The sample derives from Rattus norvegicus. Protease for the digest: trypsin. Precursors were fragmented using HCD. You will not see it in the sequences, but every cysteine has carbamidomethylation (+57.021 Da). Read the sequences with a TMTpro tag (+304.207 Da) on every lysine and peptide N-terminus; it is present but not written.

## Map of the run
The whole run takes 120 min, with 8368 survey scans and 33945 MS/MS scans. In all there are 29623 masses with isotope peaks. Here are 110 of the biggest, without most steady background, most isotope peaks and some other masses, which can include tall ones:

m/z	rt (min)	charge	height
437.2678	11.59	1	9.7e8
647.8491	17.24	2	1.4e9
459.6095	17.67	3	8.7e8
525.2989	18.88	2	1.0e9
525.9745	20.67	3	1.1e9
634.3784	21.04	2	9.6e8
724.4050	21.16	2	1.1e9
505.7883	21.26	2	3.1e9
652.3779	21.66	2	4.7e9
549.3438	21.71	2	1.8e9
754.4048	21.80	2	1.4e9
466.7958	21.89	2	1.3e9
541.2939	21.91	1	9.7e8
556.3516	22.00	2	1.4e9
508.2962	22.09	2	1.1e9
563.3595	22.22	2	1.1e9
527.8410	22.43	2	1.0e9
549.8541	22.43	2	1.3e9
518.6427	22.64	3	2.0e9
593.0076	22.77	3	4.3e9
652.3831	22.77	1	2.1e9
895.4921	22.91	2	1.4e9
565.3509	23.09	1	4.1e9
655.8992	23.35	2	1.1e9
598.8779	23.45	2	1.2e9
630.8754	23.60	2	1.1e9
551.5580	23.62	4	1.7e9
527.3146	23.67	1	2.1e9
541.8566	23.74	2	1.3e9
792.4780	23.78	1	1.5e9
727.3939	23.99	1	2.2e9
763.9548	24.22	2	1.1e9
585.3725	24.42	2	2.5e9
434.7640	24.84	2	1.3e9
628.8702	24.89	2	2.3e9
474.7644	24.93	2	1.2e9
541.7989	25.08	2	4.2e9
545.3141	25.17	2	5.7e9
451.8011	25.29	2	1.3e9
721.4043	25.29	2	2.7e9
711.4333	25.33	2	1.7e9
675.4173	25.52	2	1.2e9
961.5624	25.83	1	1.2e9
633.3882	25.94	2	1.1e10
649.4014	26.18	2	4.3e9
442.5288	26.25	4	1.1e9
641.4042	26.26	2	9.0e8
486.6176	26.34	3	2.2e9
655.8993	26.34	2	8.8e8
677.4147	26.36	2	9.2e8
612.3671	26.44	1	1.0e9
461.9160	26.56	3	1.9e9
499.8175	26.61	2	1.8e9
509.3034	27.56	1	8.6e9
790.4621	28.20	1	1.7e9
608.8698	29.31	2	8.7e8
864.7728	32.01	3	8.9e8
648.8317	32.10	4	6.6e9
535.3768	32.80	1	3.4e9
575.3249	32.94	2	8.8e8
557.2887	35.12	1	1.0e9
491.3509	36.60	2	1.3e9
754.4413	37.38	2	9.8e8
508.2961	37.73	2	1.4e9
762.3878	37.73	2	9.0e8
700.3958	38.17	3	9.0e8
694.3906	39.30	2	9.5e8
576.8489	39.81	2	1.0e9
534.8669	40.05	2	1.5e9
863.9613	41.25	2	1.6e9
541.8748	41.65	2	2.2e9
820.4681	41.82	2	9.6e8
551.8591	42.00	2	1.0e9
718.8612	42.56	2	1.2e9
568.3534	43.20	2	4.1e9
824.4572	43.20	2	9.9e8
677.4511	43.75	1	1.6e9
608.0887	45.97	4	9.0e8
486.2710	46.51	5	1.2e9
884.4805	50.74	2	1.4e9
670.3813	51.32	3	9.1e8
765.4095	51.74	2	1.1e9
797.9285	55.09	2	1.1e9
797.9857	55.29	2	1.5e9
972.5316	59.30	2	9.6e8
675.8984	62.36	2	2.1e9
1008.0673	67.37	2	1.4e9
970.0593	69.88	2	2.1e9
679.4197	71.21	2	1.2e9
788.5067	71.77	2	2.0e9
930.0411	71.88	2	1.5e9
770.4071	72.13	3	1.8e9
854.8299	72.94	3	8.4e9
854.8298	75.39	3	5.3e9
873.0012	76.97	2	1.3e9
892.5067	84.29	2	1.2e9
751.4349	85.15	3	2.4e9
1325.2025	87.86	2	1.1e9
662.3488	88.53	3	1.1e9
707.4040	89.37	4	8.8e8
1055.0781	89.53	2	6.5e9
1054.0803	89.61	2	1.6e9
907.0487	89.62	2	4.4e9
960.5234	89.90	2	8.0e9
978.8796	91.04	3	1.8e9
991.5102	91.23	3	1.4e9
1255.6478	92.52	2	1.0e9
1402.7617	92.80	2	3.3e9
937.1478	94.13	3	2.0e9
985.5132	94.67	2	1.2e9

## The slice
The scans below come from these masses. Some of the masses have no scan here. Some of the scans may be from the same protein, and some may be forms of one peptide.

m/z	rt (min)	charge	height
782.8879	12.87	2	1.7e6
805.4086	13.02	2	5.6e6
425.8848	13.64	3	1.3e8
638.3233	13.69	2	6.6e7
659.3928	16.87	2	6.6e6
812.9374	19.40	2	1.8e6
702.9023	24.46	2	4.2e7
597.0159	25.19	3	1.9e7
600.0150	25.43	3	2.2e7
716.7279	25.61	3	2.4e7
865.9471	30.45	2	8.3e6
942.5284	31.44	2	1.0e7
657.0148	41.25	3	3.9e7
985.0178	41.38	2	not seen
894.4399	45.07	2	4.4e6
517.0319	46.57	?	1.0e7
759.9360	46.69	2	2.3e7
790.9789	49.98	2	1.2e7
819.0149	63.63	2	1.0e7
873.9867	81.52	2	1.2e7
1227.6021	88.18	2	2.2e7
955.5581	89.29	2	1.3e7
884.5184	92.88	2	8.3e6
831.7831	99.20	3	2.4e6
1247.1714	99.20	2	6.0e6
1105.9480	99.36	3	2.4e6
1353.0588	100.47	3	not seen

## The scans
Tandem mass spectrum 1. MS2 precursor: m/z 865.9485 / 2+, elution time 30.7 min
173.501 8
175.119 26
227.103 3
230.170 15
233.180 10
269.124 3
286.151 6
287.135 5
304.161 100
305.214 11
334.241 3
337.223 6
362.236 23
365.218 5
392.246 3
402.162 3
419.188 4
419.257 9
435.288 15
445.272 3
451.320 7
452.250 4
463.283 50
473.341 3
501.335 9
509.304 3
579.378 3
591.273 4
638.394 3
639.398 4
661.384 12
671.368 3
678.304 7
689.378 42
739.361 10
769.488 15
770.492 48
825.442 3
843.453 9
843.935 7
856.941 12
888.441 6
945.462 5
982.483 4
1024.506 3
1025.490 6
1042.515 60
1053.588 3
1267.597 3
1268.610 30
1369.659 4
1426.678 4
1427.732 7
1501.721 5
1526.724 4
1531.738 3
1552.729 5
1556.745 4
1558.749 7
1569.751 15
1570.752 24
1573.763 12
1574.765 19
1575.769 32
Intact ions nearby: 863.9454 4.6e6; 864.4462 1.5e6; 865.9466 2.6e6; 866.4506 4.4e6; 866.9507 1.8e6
Labelled peaks:
304.161 → y2
1042.515 → y10
463.283 → b2
689.378 → b4
1268.610 → y12
175.119 → y1
362.236 → b1
435.288 → a2
661.384 → a4
856.941 → parent-H2O²⁺
305.214 → intact tag
843.453 → b6
678.304 → y6
1427.732 → b12
888.441 → y8
1025.490 → y10-NH3
286.151 → y2-H2O
287.135 → y2-NH3
365.218 → int. PGPL
945.462 → y9
419.188 → y3
591.273 → y5
452.250 → int. PGPLS
1369.659 → y13
227.103 → int. PE
402.162 → y3-NH3
1024.506 → y10-H2O
334.241 → a1
671.368 → b4-H2O
825.442 → b6-H2O
1053.588 → b8
445.272 → b2-H2O
Peptide: GTPEPGPLSATDER, 99%
Protein: Aspartyl aminopeptidase (Dnpep, A6JW17)

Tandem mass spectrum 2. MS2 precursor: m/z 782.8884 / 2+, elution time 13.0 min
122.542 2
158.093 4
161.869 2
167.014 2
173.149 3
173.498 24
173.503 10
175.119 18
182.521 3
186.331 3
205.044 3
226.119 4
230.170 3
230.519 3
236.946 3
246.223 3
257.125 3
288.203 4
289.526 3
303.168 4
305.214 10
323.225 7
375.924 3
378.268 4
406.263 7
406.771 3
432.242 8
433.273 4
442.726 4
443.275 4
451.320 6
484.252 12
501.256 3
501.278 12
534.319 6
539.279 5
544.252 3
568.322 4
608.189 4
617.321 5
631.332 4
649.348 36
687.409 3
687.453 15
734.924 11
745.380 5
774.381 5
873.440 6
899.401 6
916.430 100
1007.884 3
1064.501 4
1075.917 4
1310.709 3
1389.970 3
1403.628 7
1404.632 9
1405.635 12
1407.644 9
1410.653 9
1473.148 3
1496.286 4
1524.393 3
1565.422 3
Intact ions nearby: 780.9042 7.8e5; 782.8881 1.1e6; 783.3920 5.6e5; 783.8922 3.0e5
Labelled peaks:
916.430 → y8
649.348 → b3
175.119 → y1
501.278 → y4
484.252 → y4-NH3
305.214 → intact tag
406.263 → b1
899.401 → y8-NH3
534.319 → b2
774.381 → parent-NH3²⁺
1064.501 → b7
158.093 → y1-NH3
226.119 → int. PQ
378.268 → a1
631.332 → b3-H2O
Peptide: TQDPCSAPQTR, 95%
Protein: Utrophin (Utrn, G3V7L1)

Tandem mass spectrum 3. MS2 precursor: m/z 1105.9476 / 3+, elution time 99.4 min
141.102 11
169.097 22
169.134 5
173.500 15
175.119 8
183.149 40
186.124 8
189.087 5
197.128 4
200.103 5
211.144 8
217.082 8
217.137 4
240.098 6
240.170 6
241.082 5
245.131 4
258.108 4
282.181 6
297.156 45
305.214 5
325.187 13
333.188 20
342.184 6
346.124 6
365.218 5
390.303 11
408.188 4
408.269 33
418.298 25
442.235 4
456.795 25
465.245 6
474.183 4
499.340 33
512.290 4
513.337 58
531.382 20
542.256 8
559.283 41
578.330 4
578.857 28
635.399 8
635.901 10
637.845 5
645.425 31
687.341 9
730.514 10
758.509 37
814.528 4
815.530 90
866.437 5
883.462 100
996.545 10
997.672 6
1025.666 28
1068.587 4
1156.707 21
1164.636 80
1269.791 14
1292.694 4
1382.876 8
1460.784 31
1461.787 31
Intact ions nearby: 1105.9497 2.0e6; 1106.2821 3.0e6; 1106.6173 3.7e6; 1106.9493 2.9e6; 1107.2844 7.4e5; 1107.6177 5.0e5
Labelled peaks:
883.462 → y8
815.530 → b5
1164.636 → y11
297.156 → int. QPA
559.283 → y5
183.149 → int. PI-CO
758.509 → b4
1461.787 → y14 13C
645.425 → b3
1460.784 → y14
1025.666 → b7
418.298 → b1
169.097 → int. PA
1156.707 → b8
333.188 → y3
531.382 → b2
1269.791 → b9
325.187 → int. PVQ
390.303 → a1
141.102 → int. PA-CO
996.545 → y9
730.514 → a4
687.341 → y6
1382.876 → b10
542.256 → y5-NH3
211.144 → int. PI
217.082 → int. SE
175.119 → y1
342.184 → int. PIM
346.124 → int. SEE
997.672 → a7
240.098 → int. EQ-H2O
282.181 → int. PAL
465.245 → int. PAQPA
305.214 → intact tag
866.437 → y8-NH3
637.845 → y12-H2O²⁺
189.087 → int. SE-CO
200.103 → int. AQ
169.134 → int. PV-CO
578.330 → int. PAQPAL
217.137 → int. IM-CO
258.108 → int. EQ
245.131 → int. IM
197.128 → int. PV
474.183 → int. SEEQ
1292.694 → y12
442.235 → y8²⁺
Peptide: IINLGPIMLISEEQPAQPALPVQPEGTR, 99%
Protein: Type 2 phosphatidylinositol 4,5-bisphosphate 4-phosphatase (Pip4p2, Q4V888)

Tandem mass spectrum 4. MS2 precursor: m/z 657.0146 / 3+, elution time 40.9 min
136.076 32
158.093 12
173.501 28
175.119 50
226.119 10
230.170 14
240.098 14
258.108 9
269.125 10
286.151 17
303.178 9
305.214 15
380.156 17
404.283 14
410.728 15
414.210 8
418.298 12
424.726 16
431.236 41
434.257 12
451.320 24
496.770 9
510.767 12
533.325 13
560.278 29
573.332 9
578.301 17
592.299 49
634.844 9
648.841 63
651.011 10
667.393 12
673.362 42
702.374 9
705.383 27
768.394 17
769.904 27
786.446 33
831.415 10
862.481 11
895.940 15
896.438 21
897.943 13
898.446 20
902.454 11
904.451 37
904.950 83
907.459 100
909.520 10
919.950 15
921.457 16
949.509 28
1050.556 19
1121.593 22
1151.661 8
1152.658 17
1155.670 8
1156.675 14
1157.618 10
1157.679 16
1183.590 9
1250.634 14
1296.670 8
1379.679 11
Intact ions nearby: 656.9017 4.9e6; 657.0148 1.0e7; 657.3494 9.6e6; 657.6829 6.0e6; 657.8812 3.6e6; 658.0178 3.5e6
Labelled peaks:
648.841 → b8²⁺
175.119 → y1
592.299 → b7²⁺
673.362 → y5
431.236 → y3
786.446 → y6
136.076 → immonium Y
560.278 → y4
949.509 → y7
705.383 → b9²⁺
769.904 → b10²⁺
1121.593 → y9
1050.556 → y8
768.394 → y12²⁺
286.151 → y2-NH3
424.726 → b4²⁺
305.214 → intact tag
1250.634 → y10
240.098 → int. EQ-H2O
158.093 → y1-NH3
510.767 → b6²⁺
434.257 → b1
1379.679 → y11
902.454 → b5-NH3
651.011 → parent-H2O³⁺
831.415 → b4-NH3
303.178 → y2
573.332 → b2-NH3
1183.590 → b7
258.108 → int. EQ
702.374 → b3-NH3
414.210 → y3-NH3
1296.670 → b8
Peptide: EREEATYLLEQQR, 99%
Protein: Kinesin-like protein KIF1A (Kif1a, F1M4A4)

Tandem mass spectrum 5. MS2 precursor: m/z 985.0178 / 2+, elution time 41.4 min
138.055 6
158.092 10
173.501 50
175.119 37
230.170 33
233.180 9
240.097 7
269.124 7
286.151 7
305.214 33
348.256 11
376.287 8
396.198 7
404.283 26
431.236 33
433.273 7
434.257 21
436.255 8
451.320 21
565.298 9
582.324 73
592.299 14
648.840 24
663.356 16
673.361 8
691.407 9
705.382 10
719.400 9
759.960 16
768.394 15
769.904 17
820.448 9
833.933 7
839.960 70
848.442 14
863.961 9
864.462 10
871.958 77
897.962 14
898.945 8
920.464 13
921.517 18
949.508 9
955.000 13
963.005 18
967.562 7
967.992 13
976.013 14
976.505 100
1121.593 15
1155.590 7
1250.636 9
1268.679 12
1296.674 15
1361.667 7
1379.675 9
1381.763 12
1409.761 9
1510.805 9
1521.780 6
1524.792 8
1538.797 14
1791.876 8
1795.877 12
The same neutral mass as scan 4, at another charge. Recurring here: that scan's y1, y3, y5, y7, y9, y10, y11 and y12²⁺.
Labelled peaks:
976.505 → parent-NH3²⁺
175.119 → y1
431.236 → y3
305.214 → intact tag
648.840 → b8²⁺
434.257 → b1
769.904 → b10²⁺
1296.674 → b8
768.394 → y12²⁺
1121.593 → y9
976.013 → parent-H2O²⁺
1538.797 → b10
897.962 → b12²⁺
848.442 → b4
592.299 → b7²⁺
1268.679 → a8
1381.763 → a9
158.092 → y1-NH3
705.382 → b9²⁺
691.407 → a3
1409.761 → b9
1379.675 → y11
949.508 → y7
1250.636 → y10
820.448 → a4
719.400 → b3
1510.805 → a10
673.361 → y5
286.151 → y2-NH3
833.933 → b11²⁺
1361.667 → y11-H2O
1521.780 → b10-NH3
Peptide: EREEATYLLEQQR, 99%
Protein: Kinesin-like protein KIF1A (Kif1a, F1M4A4)

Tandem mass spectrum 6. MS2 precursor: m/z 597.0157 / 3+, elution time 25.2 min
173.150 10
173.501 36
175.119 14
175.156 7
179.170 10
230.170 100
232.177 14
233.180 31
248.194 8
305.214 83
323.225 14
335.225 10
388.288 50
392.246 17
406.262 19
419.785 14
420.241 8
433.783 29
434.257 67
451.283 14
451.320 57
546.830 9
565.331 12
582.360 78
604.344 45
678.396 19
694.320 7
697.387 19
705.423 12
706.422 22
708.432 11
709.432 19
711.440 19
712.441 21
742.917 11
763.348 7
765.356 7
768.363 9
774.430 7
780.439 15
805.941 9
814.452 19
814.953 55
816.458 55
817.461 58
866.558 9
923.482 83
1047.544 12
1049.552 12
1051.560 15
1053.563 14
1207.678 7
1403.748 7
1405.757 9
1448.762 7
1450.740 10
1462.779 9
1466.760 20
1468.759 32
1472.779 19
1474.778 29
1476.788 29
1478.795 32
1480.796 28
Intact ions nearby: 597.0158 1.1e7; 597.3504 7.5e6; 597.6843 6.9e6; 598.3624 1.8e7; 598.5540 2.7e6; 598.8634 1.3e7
Labelled peaks:
305.214 → intact tag
923.482 → y5
582.360 → y2
434.257 → b1
451.320 → y1
604.344 → b5²⁺
433.783 → b2²⁺
697.387 → y3
678.396 → y6²⁺
406.262 → a1
565.331 → y2-NH3
866.558 → b2
546.830 → b4²⁺
1207.678 → b5
774.430 → int. KPED
Peptide: EKPEDMK, 98%
Protein: Signal-induced proliferation-associated 1-like protein 1 (Sipa1l1, O35412)

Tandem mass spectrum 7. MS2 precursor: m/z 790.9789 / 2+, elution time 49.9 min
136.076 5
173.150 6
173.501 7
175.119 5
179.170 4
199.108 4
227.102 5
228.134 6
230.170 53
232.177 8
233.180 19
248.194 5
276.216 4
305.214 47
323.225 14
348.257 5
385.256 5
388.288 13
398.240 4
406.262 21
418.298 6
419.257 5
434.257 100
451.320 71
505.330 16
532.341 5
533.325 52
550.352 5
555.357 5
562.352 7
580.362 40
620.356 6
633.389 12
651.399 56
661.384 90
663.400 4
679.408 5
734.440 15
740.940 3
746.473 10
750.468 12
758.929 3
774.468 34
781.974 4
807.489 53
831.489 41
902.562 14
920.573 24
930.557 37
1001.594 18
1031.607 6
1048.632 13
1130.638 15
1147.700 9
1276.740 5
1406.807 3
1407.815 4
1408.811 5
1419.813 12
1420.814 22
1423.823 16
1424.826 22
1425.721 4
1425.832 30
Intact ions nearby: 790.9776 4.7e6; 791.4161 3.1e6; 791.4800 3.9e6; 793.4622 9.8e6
Labelled peaks:
434.257 → b1
661.384 → b3
451.320 → y1
651.399 → y3
807.489 → y5
533.325 → b2
305.214 → intact tag
831.489 → b5
580.362 → y2
930.557 → b6
774.468 → b4
920.573 → y6
406.262 → a1
1001.594 → b7
505.330 → a2
1130.638 → b8
902.562 → y6-H2O
1048.632 → y7
633.389 → a3
750.468 → y4
746.473 → a4
1147.700 → y8
562.352 → y2-H2O
228.134 → int. VQ
1031.607 → y7-NH3
781.974 → parent-H2O²⁺
398.240 → int. VQLG
Peptide: EVQLGVAEK, 99%
Protein: RNA-binding motif protein, X-linked 2 (Rbmx2, B0BN49)

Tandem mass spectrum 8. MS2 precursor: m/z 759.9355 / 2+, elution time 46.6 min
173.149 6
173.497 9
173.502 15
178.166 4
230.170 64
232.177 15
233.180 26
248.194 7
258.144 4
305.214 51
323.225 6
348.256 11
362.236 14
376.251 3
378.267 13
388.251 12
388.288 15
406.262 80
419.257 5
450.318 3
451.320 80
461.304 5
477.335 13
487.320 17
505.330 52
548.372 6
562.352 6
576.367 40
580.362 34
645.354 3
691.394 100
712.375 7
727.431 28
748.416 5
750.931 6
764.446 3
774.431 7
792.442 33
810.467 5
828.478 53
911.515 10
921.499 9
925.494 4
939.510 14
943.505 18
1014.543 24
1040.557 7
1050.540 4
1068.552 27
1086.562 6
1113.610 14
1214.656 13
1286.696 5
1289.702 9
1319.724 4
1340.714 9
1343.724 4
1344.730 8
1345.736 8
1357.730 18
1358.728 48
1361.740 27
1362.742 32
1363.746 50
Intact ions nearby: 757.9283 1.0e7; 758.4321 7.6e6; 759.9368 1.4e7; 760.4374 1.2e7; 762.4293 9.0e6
Labelled peaks:
691.394 → b4
406.262 → b1
451.320 → y1
828.478 → y4
505.330 → b2
305.214 → intact tag
576.367 → b3
580.362 → y2
792.442 → b5
727.431 → y3
1068.552 → b7
1014.543 → y6
943.505 → y5
487.320 → b2-H2O
1113.610 → y7
939.510 → b6
477.335 → a2
378.267 → a1
911.515 → a6
921.499 → b6-H2O
1040.557 → a7
774.431 → b5-H2O
548.372 → a3
750.931 → parent-H2O²⁺
562.352 → y2-H2O
810.467 → y4-H2O
925.494 → y5-H2O
1050.540 → b7-H2O
764.446 → a5
Peptide: TVADTFEK, 99%
Protein: Mitochondrial dynamics protein MID51 (Mief1, Q5XIS8)

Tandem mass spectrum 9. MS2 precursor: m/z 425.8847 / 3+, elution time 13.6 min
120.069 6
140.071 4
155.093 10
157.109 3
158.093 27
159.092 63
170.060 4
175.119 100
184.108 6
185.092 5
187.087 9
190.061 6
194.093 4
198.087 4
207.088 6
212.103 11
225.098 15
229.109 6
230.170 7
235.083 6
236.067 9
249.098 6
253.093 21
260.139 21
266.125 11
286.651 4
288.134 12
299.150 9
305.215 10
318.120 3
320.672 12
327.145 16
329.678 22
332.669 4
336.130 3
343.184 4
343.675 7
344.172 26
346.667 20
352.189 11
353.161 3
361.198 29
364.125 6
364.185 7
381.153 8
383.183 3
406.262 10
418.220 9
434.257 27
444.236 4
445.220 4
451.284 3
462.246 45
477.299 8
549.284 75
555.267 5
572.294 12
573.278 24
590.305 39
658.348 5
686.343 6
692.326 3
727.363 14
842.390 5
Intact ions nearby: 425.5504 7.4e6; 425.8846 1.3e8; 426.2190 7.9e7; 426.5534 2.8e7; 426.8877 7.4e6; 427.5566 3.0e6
Labelled peaks:
175.119 → y1
549.284 → b2
159.092 → immonium W
462.246 → y3
590.305 → y4
361.198 → y2
158.093 → y1-NH3
434.257 → b1
344.172 → y2-NH3
573.278 → y4-NH3
260.139 → int. TW-CO
253.093 → int. DH
225.098 → int. DH-CO
727.363 → y5
288.134 → int. TW
572.294 → y4-H2O
266.125 → int. HQ
305.215 → intact tag
406.262 → a1
381.153 → int. DHQ
364.185 → y5²⁺
343.675 → b3²⁺
686.343 → b3
658.348 → a3
842.390 → y6
286.651 → y4-H2O²⁺
445.220 → y3-NH3
444.236 → y3-H2O
157.109 → y1-H2O
Peptide: EDHQTWR, 98%
Protein: Solute carrier family 12 member 5 (Slc12a5, Q63633)

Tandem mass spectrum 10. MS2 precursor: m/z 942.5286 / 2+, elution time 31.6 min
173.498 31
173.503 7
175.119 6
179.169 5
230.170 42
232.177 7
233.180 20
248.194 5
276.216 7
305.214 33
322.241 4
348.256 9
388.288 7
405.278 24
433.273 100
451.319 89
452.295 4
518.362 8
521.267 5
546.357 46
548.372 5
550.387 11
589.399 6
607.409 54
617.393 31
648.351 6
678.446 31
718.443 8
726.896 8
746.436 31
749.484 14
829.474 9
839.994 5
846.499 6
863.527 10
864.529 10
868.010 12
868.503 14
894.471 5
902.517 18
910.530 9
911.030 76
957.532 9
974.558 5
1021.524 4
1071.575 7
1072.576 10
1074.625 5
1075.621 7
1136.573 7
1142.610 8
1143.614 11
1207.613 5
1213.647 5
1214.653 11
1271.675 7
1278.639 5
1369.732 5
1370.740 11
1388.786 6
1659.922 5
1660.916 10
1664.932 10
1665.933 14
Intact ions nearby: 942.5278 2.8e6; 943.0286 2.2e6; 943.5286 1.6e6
Labelled peaks:
433.273 → b1
451.319 → y1
607.409 → y3
546.357 → b2
305.214 → intact tag
746.436 → b4
678.446 → y4
617.393 → b3
405.278 → a1
749.484 → y5
1143.614 → b8-CH4SO 13C
550.387 → y2
864.529 → y6 13C
863.527 → y6
910.530 → parent-CH4SO²⁺
957.532 → b6-CH4SO
829.474 → b5-CH4SO
1142.610 → b8-CH4SO
718.443 → a4
518.362 → a2
1071.575 → b7-CH4SO
846.499 → y6-NH3
589.399 → a3
1213.647 → b9-CH4SO
1369.732 → b11-CH4SO
1074.625 → y8-CH4SO
974.558 → y7-NH3
1021.524 → b6
Peptide: QLAEM[+15.9949]QNAAGVK, 99%
Protein: Neurexin-3 (Nrxn3, Q07310)

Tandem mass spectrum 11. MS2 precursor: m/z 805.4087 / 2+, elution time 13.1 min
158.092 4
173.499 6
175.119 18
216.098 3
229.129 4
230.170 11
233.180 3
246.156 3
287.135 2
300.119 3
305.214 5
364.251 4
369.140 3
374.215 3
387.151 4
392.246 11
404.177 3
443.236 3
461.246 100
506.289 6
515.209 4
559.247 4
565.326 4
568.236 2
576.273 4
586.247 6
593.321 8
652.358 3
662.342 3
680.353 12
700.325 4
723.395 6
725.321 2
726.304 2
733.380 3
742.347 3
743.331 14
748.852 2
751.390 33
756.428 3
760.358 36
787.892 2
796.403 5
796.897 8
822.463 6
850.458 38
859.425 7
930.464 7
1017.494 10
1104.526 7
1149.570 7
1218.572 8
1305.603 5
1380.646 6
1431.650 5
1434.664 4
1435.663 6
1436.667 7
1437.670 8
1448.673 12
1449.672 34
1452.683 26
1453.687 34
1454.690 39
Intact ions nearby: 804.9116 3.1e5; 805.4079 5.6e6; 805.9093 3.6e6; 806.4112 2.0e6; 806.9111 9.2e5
Labelled peaks:
461.246 → y4
850.458 → b6
760.358 → y7
751.390 → b5
175.119 → y1
743.331 → y7-NH3
680.353 → b4
392.246 → b1
1017.494 → y10
796.897 → parent-NH3²⁺
593.321 → b3
1218.572 → y12
1104.526 → y11
930.464 → y9
1149.570 → b9
859.425 → y8
822.463 → a6
723.395 → a5
586.247 → int. PSDSQA
506.289 → b2
796.403 → parent-H2O²⁺
305.214 → intact tag
158.092 → y1-NH3
576.273 → y5
515.209 → int. PSDSQ
559.247 → y5-NH3
565.326 → a3
364.251 → a1
229.129 → y2-NH3
387.151 → int. PSDS
733.380 → b5-H2O
300.119 → int. PSD
443.236 → y4-H2O
374.215 → y3
246.156 → y2
662.342 → b4-H2O
216.098 → int. SQ
652.358 → a4
742.347 → y7-H2O
287.135 → int. SQA
Peptide: SNSSAVPSDSQAR, 99%
Protein: Single-stranded DNA binding protein 2 (Ssbp2, A0ABK0LTX7)

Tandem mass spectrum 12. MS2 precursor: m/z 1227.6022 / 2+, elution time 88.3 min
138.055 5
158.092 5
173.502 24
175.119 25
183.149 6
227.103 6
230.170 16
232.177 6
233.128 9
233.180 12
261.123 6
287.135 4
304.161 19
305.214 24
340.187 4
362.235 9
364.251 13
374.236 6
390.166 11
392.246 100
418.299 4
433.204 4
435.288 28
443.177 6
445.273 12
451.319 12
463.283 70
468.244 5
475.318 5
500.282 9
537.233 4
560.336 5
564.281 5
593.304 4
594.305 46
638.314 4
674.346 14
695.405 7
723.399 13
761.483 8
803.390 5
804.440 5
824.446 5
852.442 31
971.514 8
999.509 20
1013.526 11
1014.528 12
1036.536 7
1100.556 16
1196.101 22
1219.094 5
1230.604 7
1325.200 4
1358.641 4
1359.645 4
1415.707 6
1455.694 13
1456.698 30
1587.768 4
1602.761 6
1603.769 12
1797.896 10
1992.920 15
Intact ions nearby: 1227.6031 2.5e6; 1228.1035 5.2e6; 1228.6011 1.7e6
Labelled peaks:
392.246 → b1
463.283 → b2
852.442 → b5
435.288 → a2
175.119 → y1
305.214 → intact tag
999.509 → b6
304.161 → y2
1100.556 → y9
674.346 → y5
723.399 → b4
364.251 → a1
1455.694 → y12
445.273 → b2-H2O
1014.528 → y8 13C
1013.526 → y8
390.166 → int. PYE
233.128 → int. PY-CO
971.514 → a6
695.405 → a4
227.103 → int. PE
261.123 → int. PY
1602.761 → y13
443.177 → int. PEES
803.390 → y6
824.446 → a5
158.092 → y1-NH3
468.244 → int. PIEQ
1219.094 → parent-NH3²⁺
560.336 → b3
340.187 → int. PIE
537.233 → int. PYEF
287.135 → y2-NH3
1359.645 → y11 13C
1358.641 → y11
433.204 → y3
Peptide: SAPYEFPEESPIEQLEER, 99%
Protein: AMP deaminase 2 (Ampd2, Q02356)

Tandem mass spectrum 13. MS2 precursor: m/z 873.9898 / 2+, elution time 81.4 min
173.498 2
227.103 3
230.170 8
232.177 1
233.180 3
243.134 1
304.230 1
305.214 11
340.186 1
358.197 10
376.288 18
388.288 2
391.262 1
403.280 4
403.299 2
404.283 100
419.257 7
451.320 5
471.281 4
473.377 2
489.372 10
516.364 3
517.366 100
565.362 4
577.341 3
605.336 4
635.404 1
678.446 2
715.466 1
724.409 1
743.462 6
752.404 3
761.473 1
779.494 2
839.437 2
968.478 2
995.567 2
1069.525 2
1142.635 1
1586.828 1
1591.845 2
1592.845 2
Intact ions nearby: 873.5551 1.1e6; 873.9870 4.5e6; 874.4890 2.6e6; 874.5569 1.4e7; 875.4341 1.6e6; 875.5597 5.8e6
Labelled peaks:
305.214 → intact tag
419.257 → b1
451.320 → y1
605.336 → b2
565.362 → y2
577.341 → a2
752.404 → b3
779.494 → y4
968.478 → b5
678.446 → y3
1069.525 → b6
995.567 → y6
839.437 → b4
724.409 → a3
391.262 → a1
1142.635 → y7
Peptide: NWFSETLNK, 90%
Protein: Apolipoprotein C-I (Apoc1, P19939)

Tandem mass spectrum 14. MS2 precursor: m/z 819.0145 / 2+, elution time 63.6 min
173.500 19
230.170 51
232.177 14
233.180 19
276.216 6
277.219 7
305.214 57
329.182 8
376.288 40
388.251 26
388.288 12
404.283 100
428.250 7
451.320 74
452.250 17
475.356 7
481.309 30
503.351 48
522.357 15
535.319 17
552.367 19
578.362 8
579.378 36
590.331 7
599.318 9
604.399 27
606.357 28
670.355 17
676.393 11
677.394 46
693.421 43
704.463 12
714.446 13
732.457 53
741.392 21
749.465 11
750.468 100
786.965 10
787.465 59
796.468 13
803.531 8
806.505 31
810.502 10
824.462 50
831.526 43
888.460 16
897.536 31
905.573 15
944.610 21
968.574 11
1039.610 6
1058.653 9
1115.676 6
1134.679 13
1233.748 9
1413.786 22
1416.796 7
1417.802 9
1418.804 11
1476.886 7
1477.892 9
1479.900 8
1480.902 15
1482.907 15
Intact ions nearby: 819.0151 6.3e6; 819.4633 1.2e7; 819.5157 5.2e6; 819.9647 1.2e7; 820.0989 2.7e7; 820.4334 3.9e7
Labelled peaks:
404.283 → b1
451.320 → y1
305.214 → intact tag
732.457 → b4
503.351 → b2
693.421 → y4
831.526 → b5
376.288 → a1
579.378 → y3
806.505 → y5
604.399 → b3
944.610 → b6
905.573 → y6
522.357 → y2
1134.679 → y8
714.446 → b4-H2O
704.463 → a4
676.393 → y4-NH3
810.502 → parent-NH3²⁺
1233.748 → y9
1058.653 → b7
329.182 → int. VTQ
803.531 → a5
428.250 → int. VTQV
475.356 → a2
1115.676 → b8
Peptide: VVTQVINGAK, 99%
Protein: Neurexin-3 (Nrxn3, Q07310)
Further peaks fit a co-eluting peptide: M[+15.9949]FAAFPTTK (2+), giving y2 552.367, b2 599.318, b3 670.355, b4 741.392, y4 750.468, b5 888.460, y5 897.536, y6 968.574, y7 1039.610

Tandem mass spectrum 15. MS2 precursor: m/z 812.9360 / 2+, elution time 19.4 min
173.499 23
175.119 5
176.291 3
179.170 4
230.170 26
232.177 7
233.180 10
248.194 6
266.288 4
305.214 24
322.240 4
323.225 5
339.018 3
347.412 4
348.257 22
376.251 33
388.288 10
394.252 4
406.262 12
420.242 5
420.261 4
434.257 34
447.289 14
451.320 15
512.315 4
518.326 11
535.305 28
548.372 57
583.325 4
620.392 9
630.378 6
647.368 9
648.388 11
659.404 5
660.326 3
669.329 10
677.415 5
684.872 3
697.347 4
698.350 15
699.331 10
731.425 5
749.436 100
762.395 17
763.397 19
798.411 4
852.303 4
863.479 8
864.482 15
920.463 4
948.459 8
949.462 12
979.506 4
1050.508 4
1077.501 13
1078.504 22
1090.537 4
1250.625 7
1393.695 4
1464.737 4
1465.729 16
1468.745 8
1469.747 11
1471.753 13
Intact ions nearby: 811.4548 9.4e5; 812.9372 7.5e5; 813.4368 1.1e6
Labelled peaks:
548.372 → y2
376.251 → b1
305.214 → intact tag
348.257 → a1
762.395 → b5
451.320 → y1
447.289 → b2
1077.501 → b8
518.326 → b3
647.368 → b4
863.479 → y5
948.459 → b7
659.404 → y3-H2O
677.415 → y3
920.463 → a7
Peptide: AAAEDGEEPK, 99%
Protein: DNA repair nuclease/redox regulator APEX1 (Apex1, P43138)

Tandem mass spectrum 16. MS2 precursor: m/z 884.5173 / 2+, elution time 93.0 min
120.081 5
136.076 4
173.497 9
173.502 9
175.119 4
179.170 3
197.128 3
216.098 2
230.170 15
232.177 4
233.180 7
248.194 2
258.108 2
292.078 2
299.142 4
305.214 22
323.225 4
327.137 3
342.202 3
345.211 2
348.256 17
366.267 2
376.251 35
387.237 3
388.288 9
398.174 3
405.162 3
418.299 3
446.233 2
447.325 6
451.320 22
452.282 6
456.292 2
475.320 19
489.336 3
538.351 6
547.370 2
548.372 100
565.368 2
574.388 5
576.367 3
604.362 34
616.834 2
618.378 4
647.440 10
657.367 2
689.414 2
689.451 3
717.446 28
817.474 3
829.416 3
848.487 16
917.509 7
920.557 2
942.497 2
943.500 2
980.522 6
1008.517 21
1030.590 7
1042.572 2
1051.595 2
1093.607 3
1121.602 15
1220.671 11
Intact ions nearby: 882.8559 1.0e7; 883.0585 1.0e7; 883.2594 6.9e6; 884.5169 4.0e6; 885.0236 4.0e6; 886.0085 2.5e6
Labelled peaks:
548.372 → y2
376.251 → b1
604.362 → b3
717.446 → b4
305.214 → intact tag
451.320 → y1
1008.517 → b6
475.320 → b2
348.256 → a1
848.487 → b5
1121.602 → b7
1220.671 → b8
647.440 → y3
447.325 → a2
980.522 → a6
689.451 → a4
1093.607 → a7
576.367 → a3
405.162 → int. LMC
197.128 → int. VP
342.202 → int. VEL
1051.595 → y6
292.078 → int. MC
920.557 → y5
Peptide: AVELMCLVPK, 99%
Protein: Kalirin (Kalrn, P97924)

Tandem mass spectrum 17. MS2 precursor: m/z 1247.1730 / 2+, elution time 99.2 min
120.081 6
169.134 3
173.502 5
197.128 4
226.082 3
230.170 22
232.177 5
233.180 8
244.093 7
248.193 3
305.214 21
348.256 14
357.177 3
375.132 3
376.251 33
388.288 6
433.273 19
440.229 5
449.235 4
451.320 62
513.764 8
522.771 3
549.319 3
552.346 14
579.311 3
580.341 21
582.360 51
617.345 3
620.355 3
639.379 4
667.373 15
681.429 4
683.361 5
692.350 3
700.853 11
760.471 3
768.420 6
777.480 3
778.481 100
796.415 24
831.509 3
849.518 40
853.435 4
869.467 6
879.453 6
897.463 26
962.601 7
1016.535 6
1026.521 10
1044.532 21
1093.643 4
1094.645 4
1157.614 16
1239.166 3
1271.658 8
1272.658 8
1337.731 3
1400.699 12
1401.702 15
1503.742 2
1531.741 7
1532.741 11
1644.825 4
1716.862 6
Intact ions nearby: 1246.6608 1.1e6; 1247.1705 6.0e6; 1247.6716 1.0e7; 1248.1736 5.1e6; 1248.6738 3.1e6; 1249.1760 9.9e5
Labelled peaks:
778.481 → y4
451.320 → y1
582.360 → y2
849.518 → y5
376.251 → b1
897.463 → b6
796.415 → b5
580.341 → b3
305.214 → intact tag
1044.532 → b7
433.273 → b2
1157.614 → b8
667.373 → b4
1401.702 → b10 13C
348.256 → a1
552.346 → a3
1400.699 → b10
1532.741 → b11 13C
1026.521 → b7-H2O
1272.658 → b9 13C
1271.658 → b9
244.093 → int. NE
962.601 → y6
1531.741 → b11
768.420 → a5
120.081 → immonium F
879.453 → b6-H2O
869.467 → a6
1016.535 → a7
681.429 → y3
1644.825 → b12
1094.645 → y7 13C
197.128 → int. PV
639.379 → a4
1093.643 → y7
357.177 → int. LNE
169.134 → int. PV-CO
226.082 → int. NE-H2O
375.132 → int. NEM
760.471 → y4-H2O
1503.742 → a11
Peptide: AGFSETFLNEMIAPVMK, 99%
Protein: Prenylcysteine oxidase 1 (Pcyox1, Q99ML5)

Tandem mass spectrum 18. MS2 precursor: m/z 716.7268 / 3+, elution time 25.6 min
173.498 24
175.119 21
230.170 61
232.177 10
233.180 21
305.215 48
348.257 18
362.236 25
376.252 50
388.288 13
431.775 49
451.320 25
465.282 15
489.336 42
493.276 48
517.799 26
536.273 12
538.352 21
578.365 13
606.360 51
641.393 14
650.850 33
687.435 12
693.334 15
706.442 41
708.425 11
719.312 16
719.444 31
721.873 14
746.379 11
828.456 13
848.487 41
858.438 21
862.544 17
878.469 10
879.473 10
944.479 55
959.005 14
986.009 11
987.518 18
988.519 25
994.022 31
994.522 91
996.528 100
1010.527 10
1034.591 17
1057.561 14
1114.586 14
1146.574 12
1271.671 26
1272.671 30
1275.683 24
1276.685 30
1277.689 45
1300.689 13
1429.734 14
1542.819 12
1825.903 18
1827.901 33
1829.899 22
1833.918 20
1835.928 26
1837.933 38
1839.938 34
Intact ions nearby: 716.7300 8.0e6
Labelled peaks:
606.360 → b3
431.775 → y5²⁺
493.276 → b2
305.215 → intact tag
706.442 → y4
848.487 → b5
650.850 → y9²⁺
719.444 → b4
517.799 → y7²⁺
362.236 → b1
451.320 → y1
538.352 → y2
1034.591 → y7
862.544 → y5
465.282 → a2
1429.734 → y10
1114.586 → b7
721.873 → b10²⁺
578.365 → a3
1300.689 → y9
828.456 → y12²⁺
1542.819 → y11
Peptide: GMIIEHEGDRPASK, 99%
Protein: Sodium/calcium exchanger 1 (Slc8a1, Q01728)

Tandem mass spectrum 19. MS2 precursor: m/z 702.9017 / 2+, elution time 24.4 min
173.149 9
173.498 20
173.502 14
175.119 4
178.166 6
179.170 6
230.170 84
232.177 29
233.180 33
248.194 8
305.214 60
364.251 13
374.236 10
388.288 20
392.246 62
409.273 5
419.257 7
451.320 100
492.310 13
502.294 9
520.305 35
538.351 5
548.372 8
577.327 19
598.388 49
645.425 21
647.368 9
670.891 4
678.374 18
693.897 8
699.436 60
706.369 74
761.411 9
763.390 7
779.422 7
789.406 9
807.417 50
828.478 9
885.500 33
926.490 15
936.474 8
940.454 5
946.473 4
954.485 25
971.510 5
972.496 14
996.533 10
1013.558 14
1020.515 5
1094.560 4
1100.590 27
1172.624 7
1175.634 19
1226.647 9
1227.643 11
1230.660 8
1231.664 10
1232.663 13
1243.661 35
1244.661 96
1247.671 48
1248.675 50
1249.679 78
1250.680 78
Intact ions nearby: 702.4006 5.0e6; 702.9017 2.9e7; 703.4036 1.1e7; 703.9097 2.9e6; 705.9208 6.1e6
Labelled peaks:
451.320 → y1
706.369 → b4
392.246 → b1
699.436 → y3
305.214 → intact tag
807.417 → b5
598.388 → y2
520.305 → b2
885.500 → y5
954.485 → b6
577.327 → b3
678.374 → a4
926.490 → a6
1013.558 → y6
492.310 → a2
364.251 → a1
996.533 → y6-NH3
828.478 → y4
789.406 → b5-H2O
502.294 → b2-H2O
936.474 → b6-H2O
693.897 → parent-H2O²⁺
779.422 → a5
Peptide: SQGETFK, 99%
Protein: Ecotropic viral integration site 2A (Evi2a, A6HH89)

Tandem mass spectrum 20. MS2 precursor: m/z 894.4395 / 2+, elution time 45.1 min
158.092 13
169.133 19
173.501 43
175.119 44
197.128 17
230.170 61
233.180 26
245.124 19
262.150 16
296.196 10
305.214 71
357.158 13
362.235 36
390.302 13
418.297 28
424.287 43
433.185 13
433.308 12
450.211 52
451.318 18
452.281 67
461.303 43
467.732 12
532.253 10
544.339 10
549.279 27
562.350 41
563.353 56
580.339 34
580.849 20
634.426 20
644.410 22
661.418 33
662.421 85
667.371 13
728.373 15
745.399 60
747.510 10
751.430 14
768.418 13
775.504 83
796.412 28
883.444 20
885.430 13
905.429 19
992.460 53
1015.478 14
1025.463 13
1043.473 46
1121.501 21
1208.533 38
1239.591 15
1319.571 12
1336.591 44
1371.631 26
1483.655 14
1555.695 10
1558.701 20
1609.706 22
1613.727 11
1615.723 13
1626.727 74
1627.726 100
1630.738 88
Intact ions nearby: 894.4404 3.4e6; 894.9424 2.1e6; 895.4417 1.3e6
Labelled peaks:
305.214 → intact tag
452.281 → b1
745.399 → y7
992.460 → y9
450.211 → y4
1043.473 → b6
1336.591 → y12
175.119 → y1
424.287 → a1
1208.533 → y11
580.339 → b2
796.412 → b4
549.279 → y5
1121.501 → y10
883.444 → b5
905.429 → y8
245.124 → y2-NH3
262.150 → y2
1239.591 → b8
728.373 → y7-NH3
1015.478 → a6
667.371 → b3
885.430 → parent-H2O²⁺
1025.463 → b6-H2O
357.158 → int. CPV
768.418 → a4
158.092 → y1-NH3
433.185 → y4-NH3
1319.571 → y12-NH3
296.196 → int. PVV
532.253 → y5-NH3
Peptide: FQSESCPVVGMSR, 99%
Protein: Kinesin-like protein KIF1A (Kif1a, F1M4A4)

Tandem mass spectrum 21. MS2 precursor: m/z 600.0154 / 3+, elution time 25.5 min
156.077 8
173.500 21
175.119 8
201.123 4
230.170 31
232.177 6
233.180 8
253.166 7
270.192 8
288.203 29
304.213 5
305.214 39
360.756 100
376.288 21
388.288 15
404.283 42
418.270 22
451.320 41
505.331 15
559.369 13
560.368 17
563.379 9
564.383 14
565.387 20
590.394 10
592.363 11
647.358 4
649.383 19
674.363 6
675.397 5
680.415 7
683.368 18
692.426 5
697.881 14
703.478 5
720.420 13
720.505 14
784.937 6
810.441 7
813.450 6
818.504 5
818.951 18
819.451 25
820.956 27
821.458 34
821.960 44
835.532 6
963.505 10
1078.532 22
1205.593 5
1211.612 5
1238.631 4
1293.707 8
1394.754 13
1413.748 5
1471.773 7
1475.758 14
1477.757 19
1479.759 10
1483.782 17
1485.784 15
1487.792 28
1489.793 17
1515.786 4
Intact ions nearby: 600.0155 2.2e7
Labelled peaks:
360.756 → y3²⁺
404.283 → b1
451.320 → y1
305.214 → intact tag
1078.532 → b8
418.270 → y4²⁺
376.288 → a1
649.383 → b4
505.331 → b2
720.505 → y3
697.881 → y10²⁺
1394.754 → y10
720.420 → b5
592.363 → b3
963.505 → b7
590.394 → y2-NH3
1293.707 → y9
835.532 → y4
674.363 → b10²⁺
703.478 → y3-NH3
818.504 → y4-NH3
692.426 → a5
304.213 → y2²⁺
647.358 → y9²⁺
Peptide: VTSGAQDDLRK, 99%
Protein: Mitochondrial inner membrane m-AAA protease component paraplegin (Spg7, Q7TT47)

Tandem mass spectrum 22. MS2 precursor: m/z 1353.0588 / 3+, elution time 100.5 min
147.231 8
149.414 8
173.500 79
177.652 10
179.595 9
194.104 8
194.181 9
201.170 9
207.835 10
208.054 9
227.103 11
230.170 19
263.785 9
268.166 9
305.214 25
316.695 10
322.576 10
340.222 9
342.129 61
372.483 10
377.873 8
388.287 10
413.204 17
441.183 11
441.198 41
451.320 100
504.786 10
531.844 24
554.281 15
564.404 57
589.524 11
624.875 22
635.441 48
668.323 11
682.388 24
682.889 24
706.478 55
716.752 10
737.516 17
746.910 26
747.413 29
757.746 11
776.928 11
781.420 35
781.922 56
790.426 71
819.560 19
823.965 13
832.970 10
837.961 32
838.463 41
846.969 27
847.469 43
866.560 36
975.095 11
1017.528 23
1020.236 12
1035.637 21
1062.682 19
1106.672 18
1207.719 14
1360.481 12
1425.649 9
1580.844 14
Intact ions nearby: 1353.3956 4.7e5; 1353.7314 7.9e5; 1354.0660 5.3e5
Labelled peaks:
451.320 → y1
790.426 → b9²⁺
342.129 → int. PED
564.404 → y2
781.922 → b9-H2O²⁺ 13C
706.478 → y4
635.441 → y3
847.469 → b10²⁺ 13C
838.463 → b10-H2O²⁺ 13C
441.198 → int. PEDV
866.560 → b2
781.420 → b9-H2O²⁺
837.961 → b10-H2O²⁺
747.413 → b8²⁺ 13C
846.969 → b10²⁺
746.910 → b8²⁺
305.214 → intact tag
682.889 → b7²⁺ 13C
531.844 → b4²⁺
682.388 → b7²⁺
1017.528 → b13²⁺
624.875 → b6²⁺
1035.637 → y7
819.560 → y5
1062.682 → b4
1106.672 → y8
737.516 → b1
554.281 → int. PEDVL
1207.719 → y9
227.103 → int. EP
668.323 → int. PEDVLN
Peptide: KEPVGEDESIPEDVLNFDDLTADTLAALK, 99%
Protein: Serine--tRNA ligase, cytoplasmic (Sars1, Q6P799)

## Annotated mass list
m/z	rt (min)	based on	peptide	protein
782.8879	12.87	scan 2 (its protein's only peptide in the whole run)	TQDPCSAPQTR	Utrn (rests on one peptide)
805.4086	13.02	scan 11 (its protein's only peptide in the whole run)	SNSSAVPSDSQAR	Ssbp2 (rests on one peptide)
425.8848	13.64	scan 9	EDHQTWR	Slc12a5
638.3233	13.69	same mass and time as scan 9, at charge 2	EDHQTWR	Slc12a5
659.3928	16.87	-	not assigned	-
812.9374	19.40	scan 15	AAAEDGEEPK	Apex1
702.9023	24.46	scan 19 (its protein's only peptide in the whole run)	SQGETFK	Evi2a (rests on one peptide)
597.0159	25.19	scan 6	EKPEDMK	Sipa1l1
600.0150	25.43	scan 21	VTSGAQDDLRK	Spg7
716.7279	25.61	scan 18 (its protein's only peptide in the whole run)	GMIIEHEGDRPASK	Slc8a1 (rests on one peptide)
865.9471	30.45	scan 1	GTPEPGPLSATDER	Dnpep
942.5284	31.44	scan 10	QLAEM[+15.9949]QNAAGVK	Nrxn3
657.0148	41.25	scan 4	EREEATYLLEQQR	Kif1a
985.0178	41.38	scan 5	EREEATYLLEQQR	Kif1a
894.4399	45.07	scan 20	FQSESCPVVGMSR	Kif1a
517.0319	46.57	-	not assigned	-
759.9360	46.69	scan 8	TVADTFEK	Mief1
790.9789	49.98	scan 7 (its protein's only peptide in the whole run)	EVQLGVAEK	Rbmx2 (rests on one peptide)
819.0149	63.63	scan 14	VVTQVINGAK	Nrxn3
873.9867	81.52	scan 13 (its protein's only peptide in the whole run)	NWFSETLNK	Apoc1 (rests on one peptide)
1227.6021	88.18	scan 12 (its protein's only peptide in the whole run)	SAPYEFPEESPIEQLEER	Ampd2 (rests on one peptide)
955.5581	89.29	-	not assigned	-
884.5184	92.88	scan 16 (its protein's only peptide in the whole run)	AVELMCLVPK	Kalrn (rests on one peptide)
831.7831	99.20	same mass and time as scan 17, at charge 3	AGFSETFLNEMIAPVMK	Pcyox1
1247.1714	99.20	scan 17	AGFSETFLNEMIAPVMK	Pcyox1
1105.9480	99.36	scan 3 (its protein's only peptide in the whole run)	IINLGPIMLISEEQPAQPALPVQPEGTR	Pip4p2 (rests on one peptide)
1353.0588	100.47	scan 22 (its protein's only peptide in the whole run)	KEPVGEDESIPEDVLNFDDLTADTLAALK	Sars1 (rests on one peptide)

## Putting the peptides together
- Scans 4, 5 and 20: 2 peptides of Kinesin-like protein KIF1A (Kif1a, F1M4A4). These scans cover residues 661-673 and 930-942 of its 1707 residues.
- Scans 10 and 14: 2 peptides of Neurexin-3 (Nrxn3, Q07310). These scans cover residues 629-640 and 979-988 of its 1578 residues.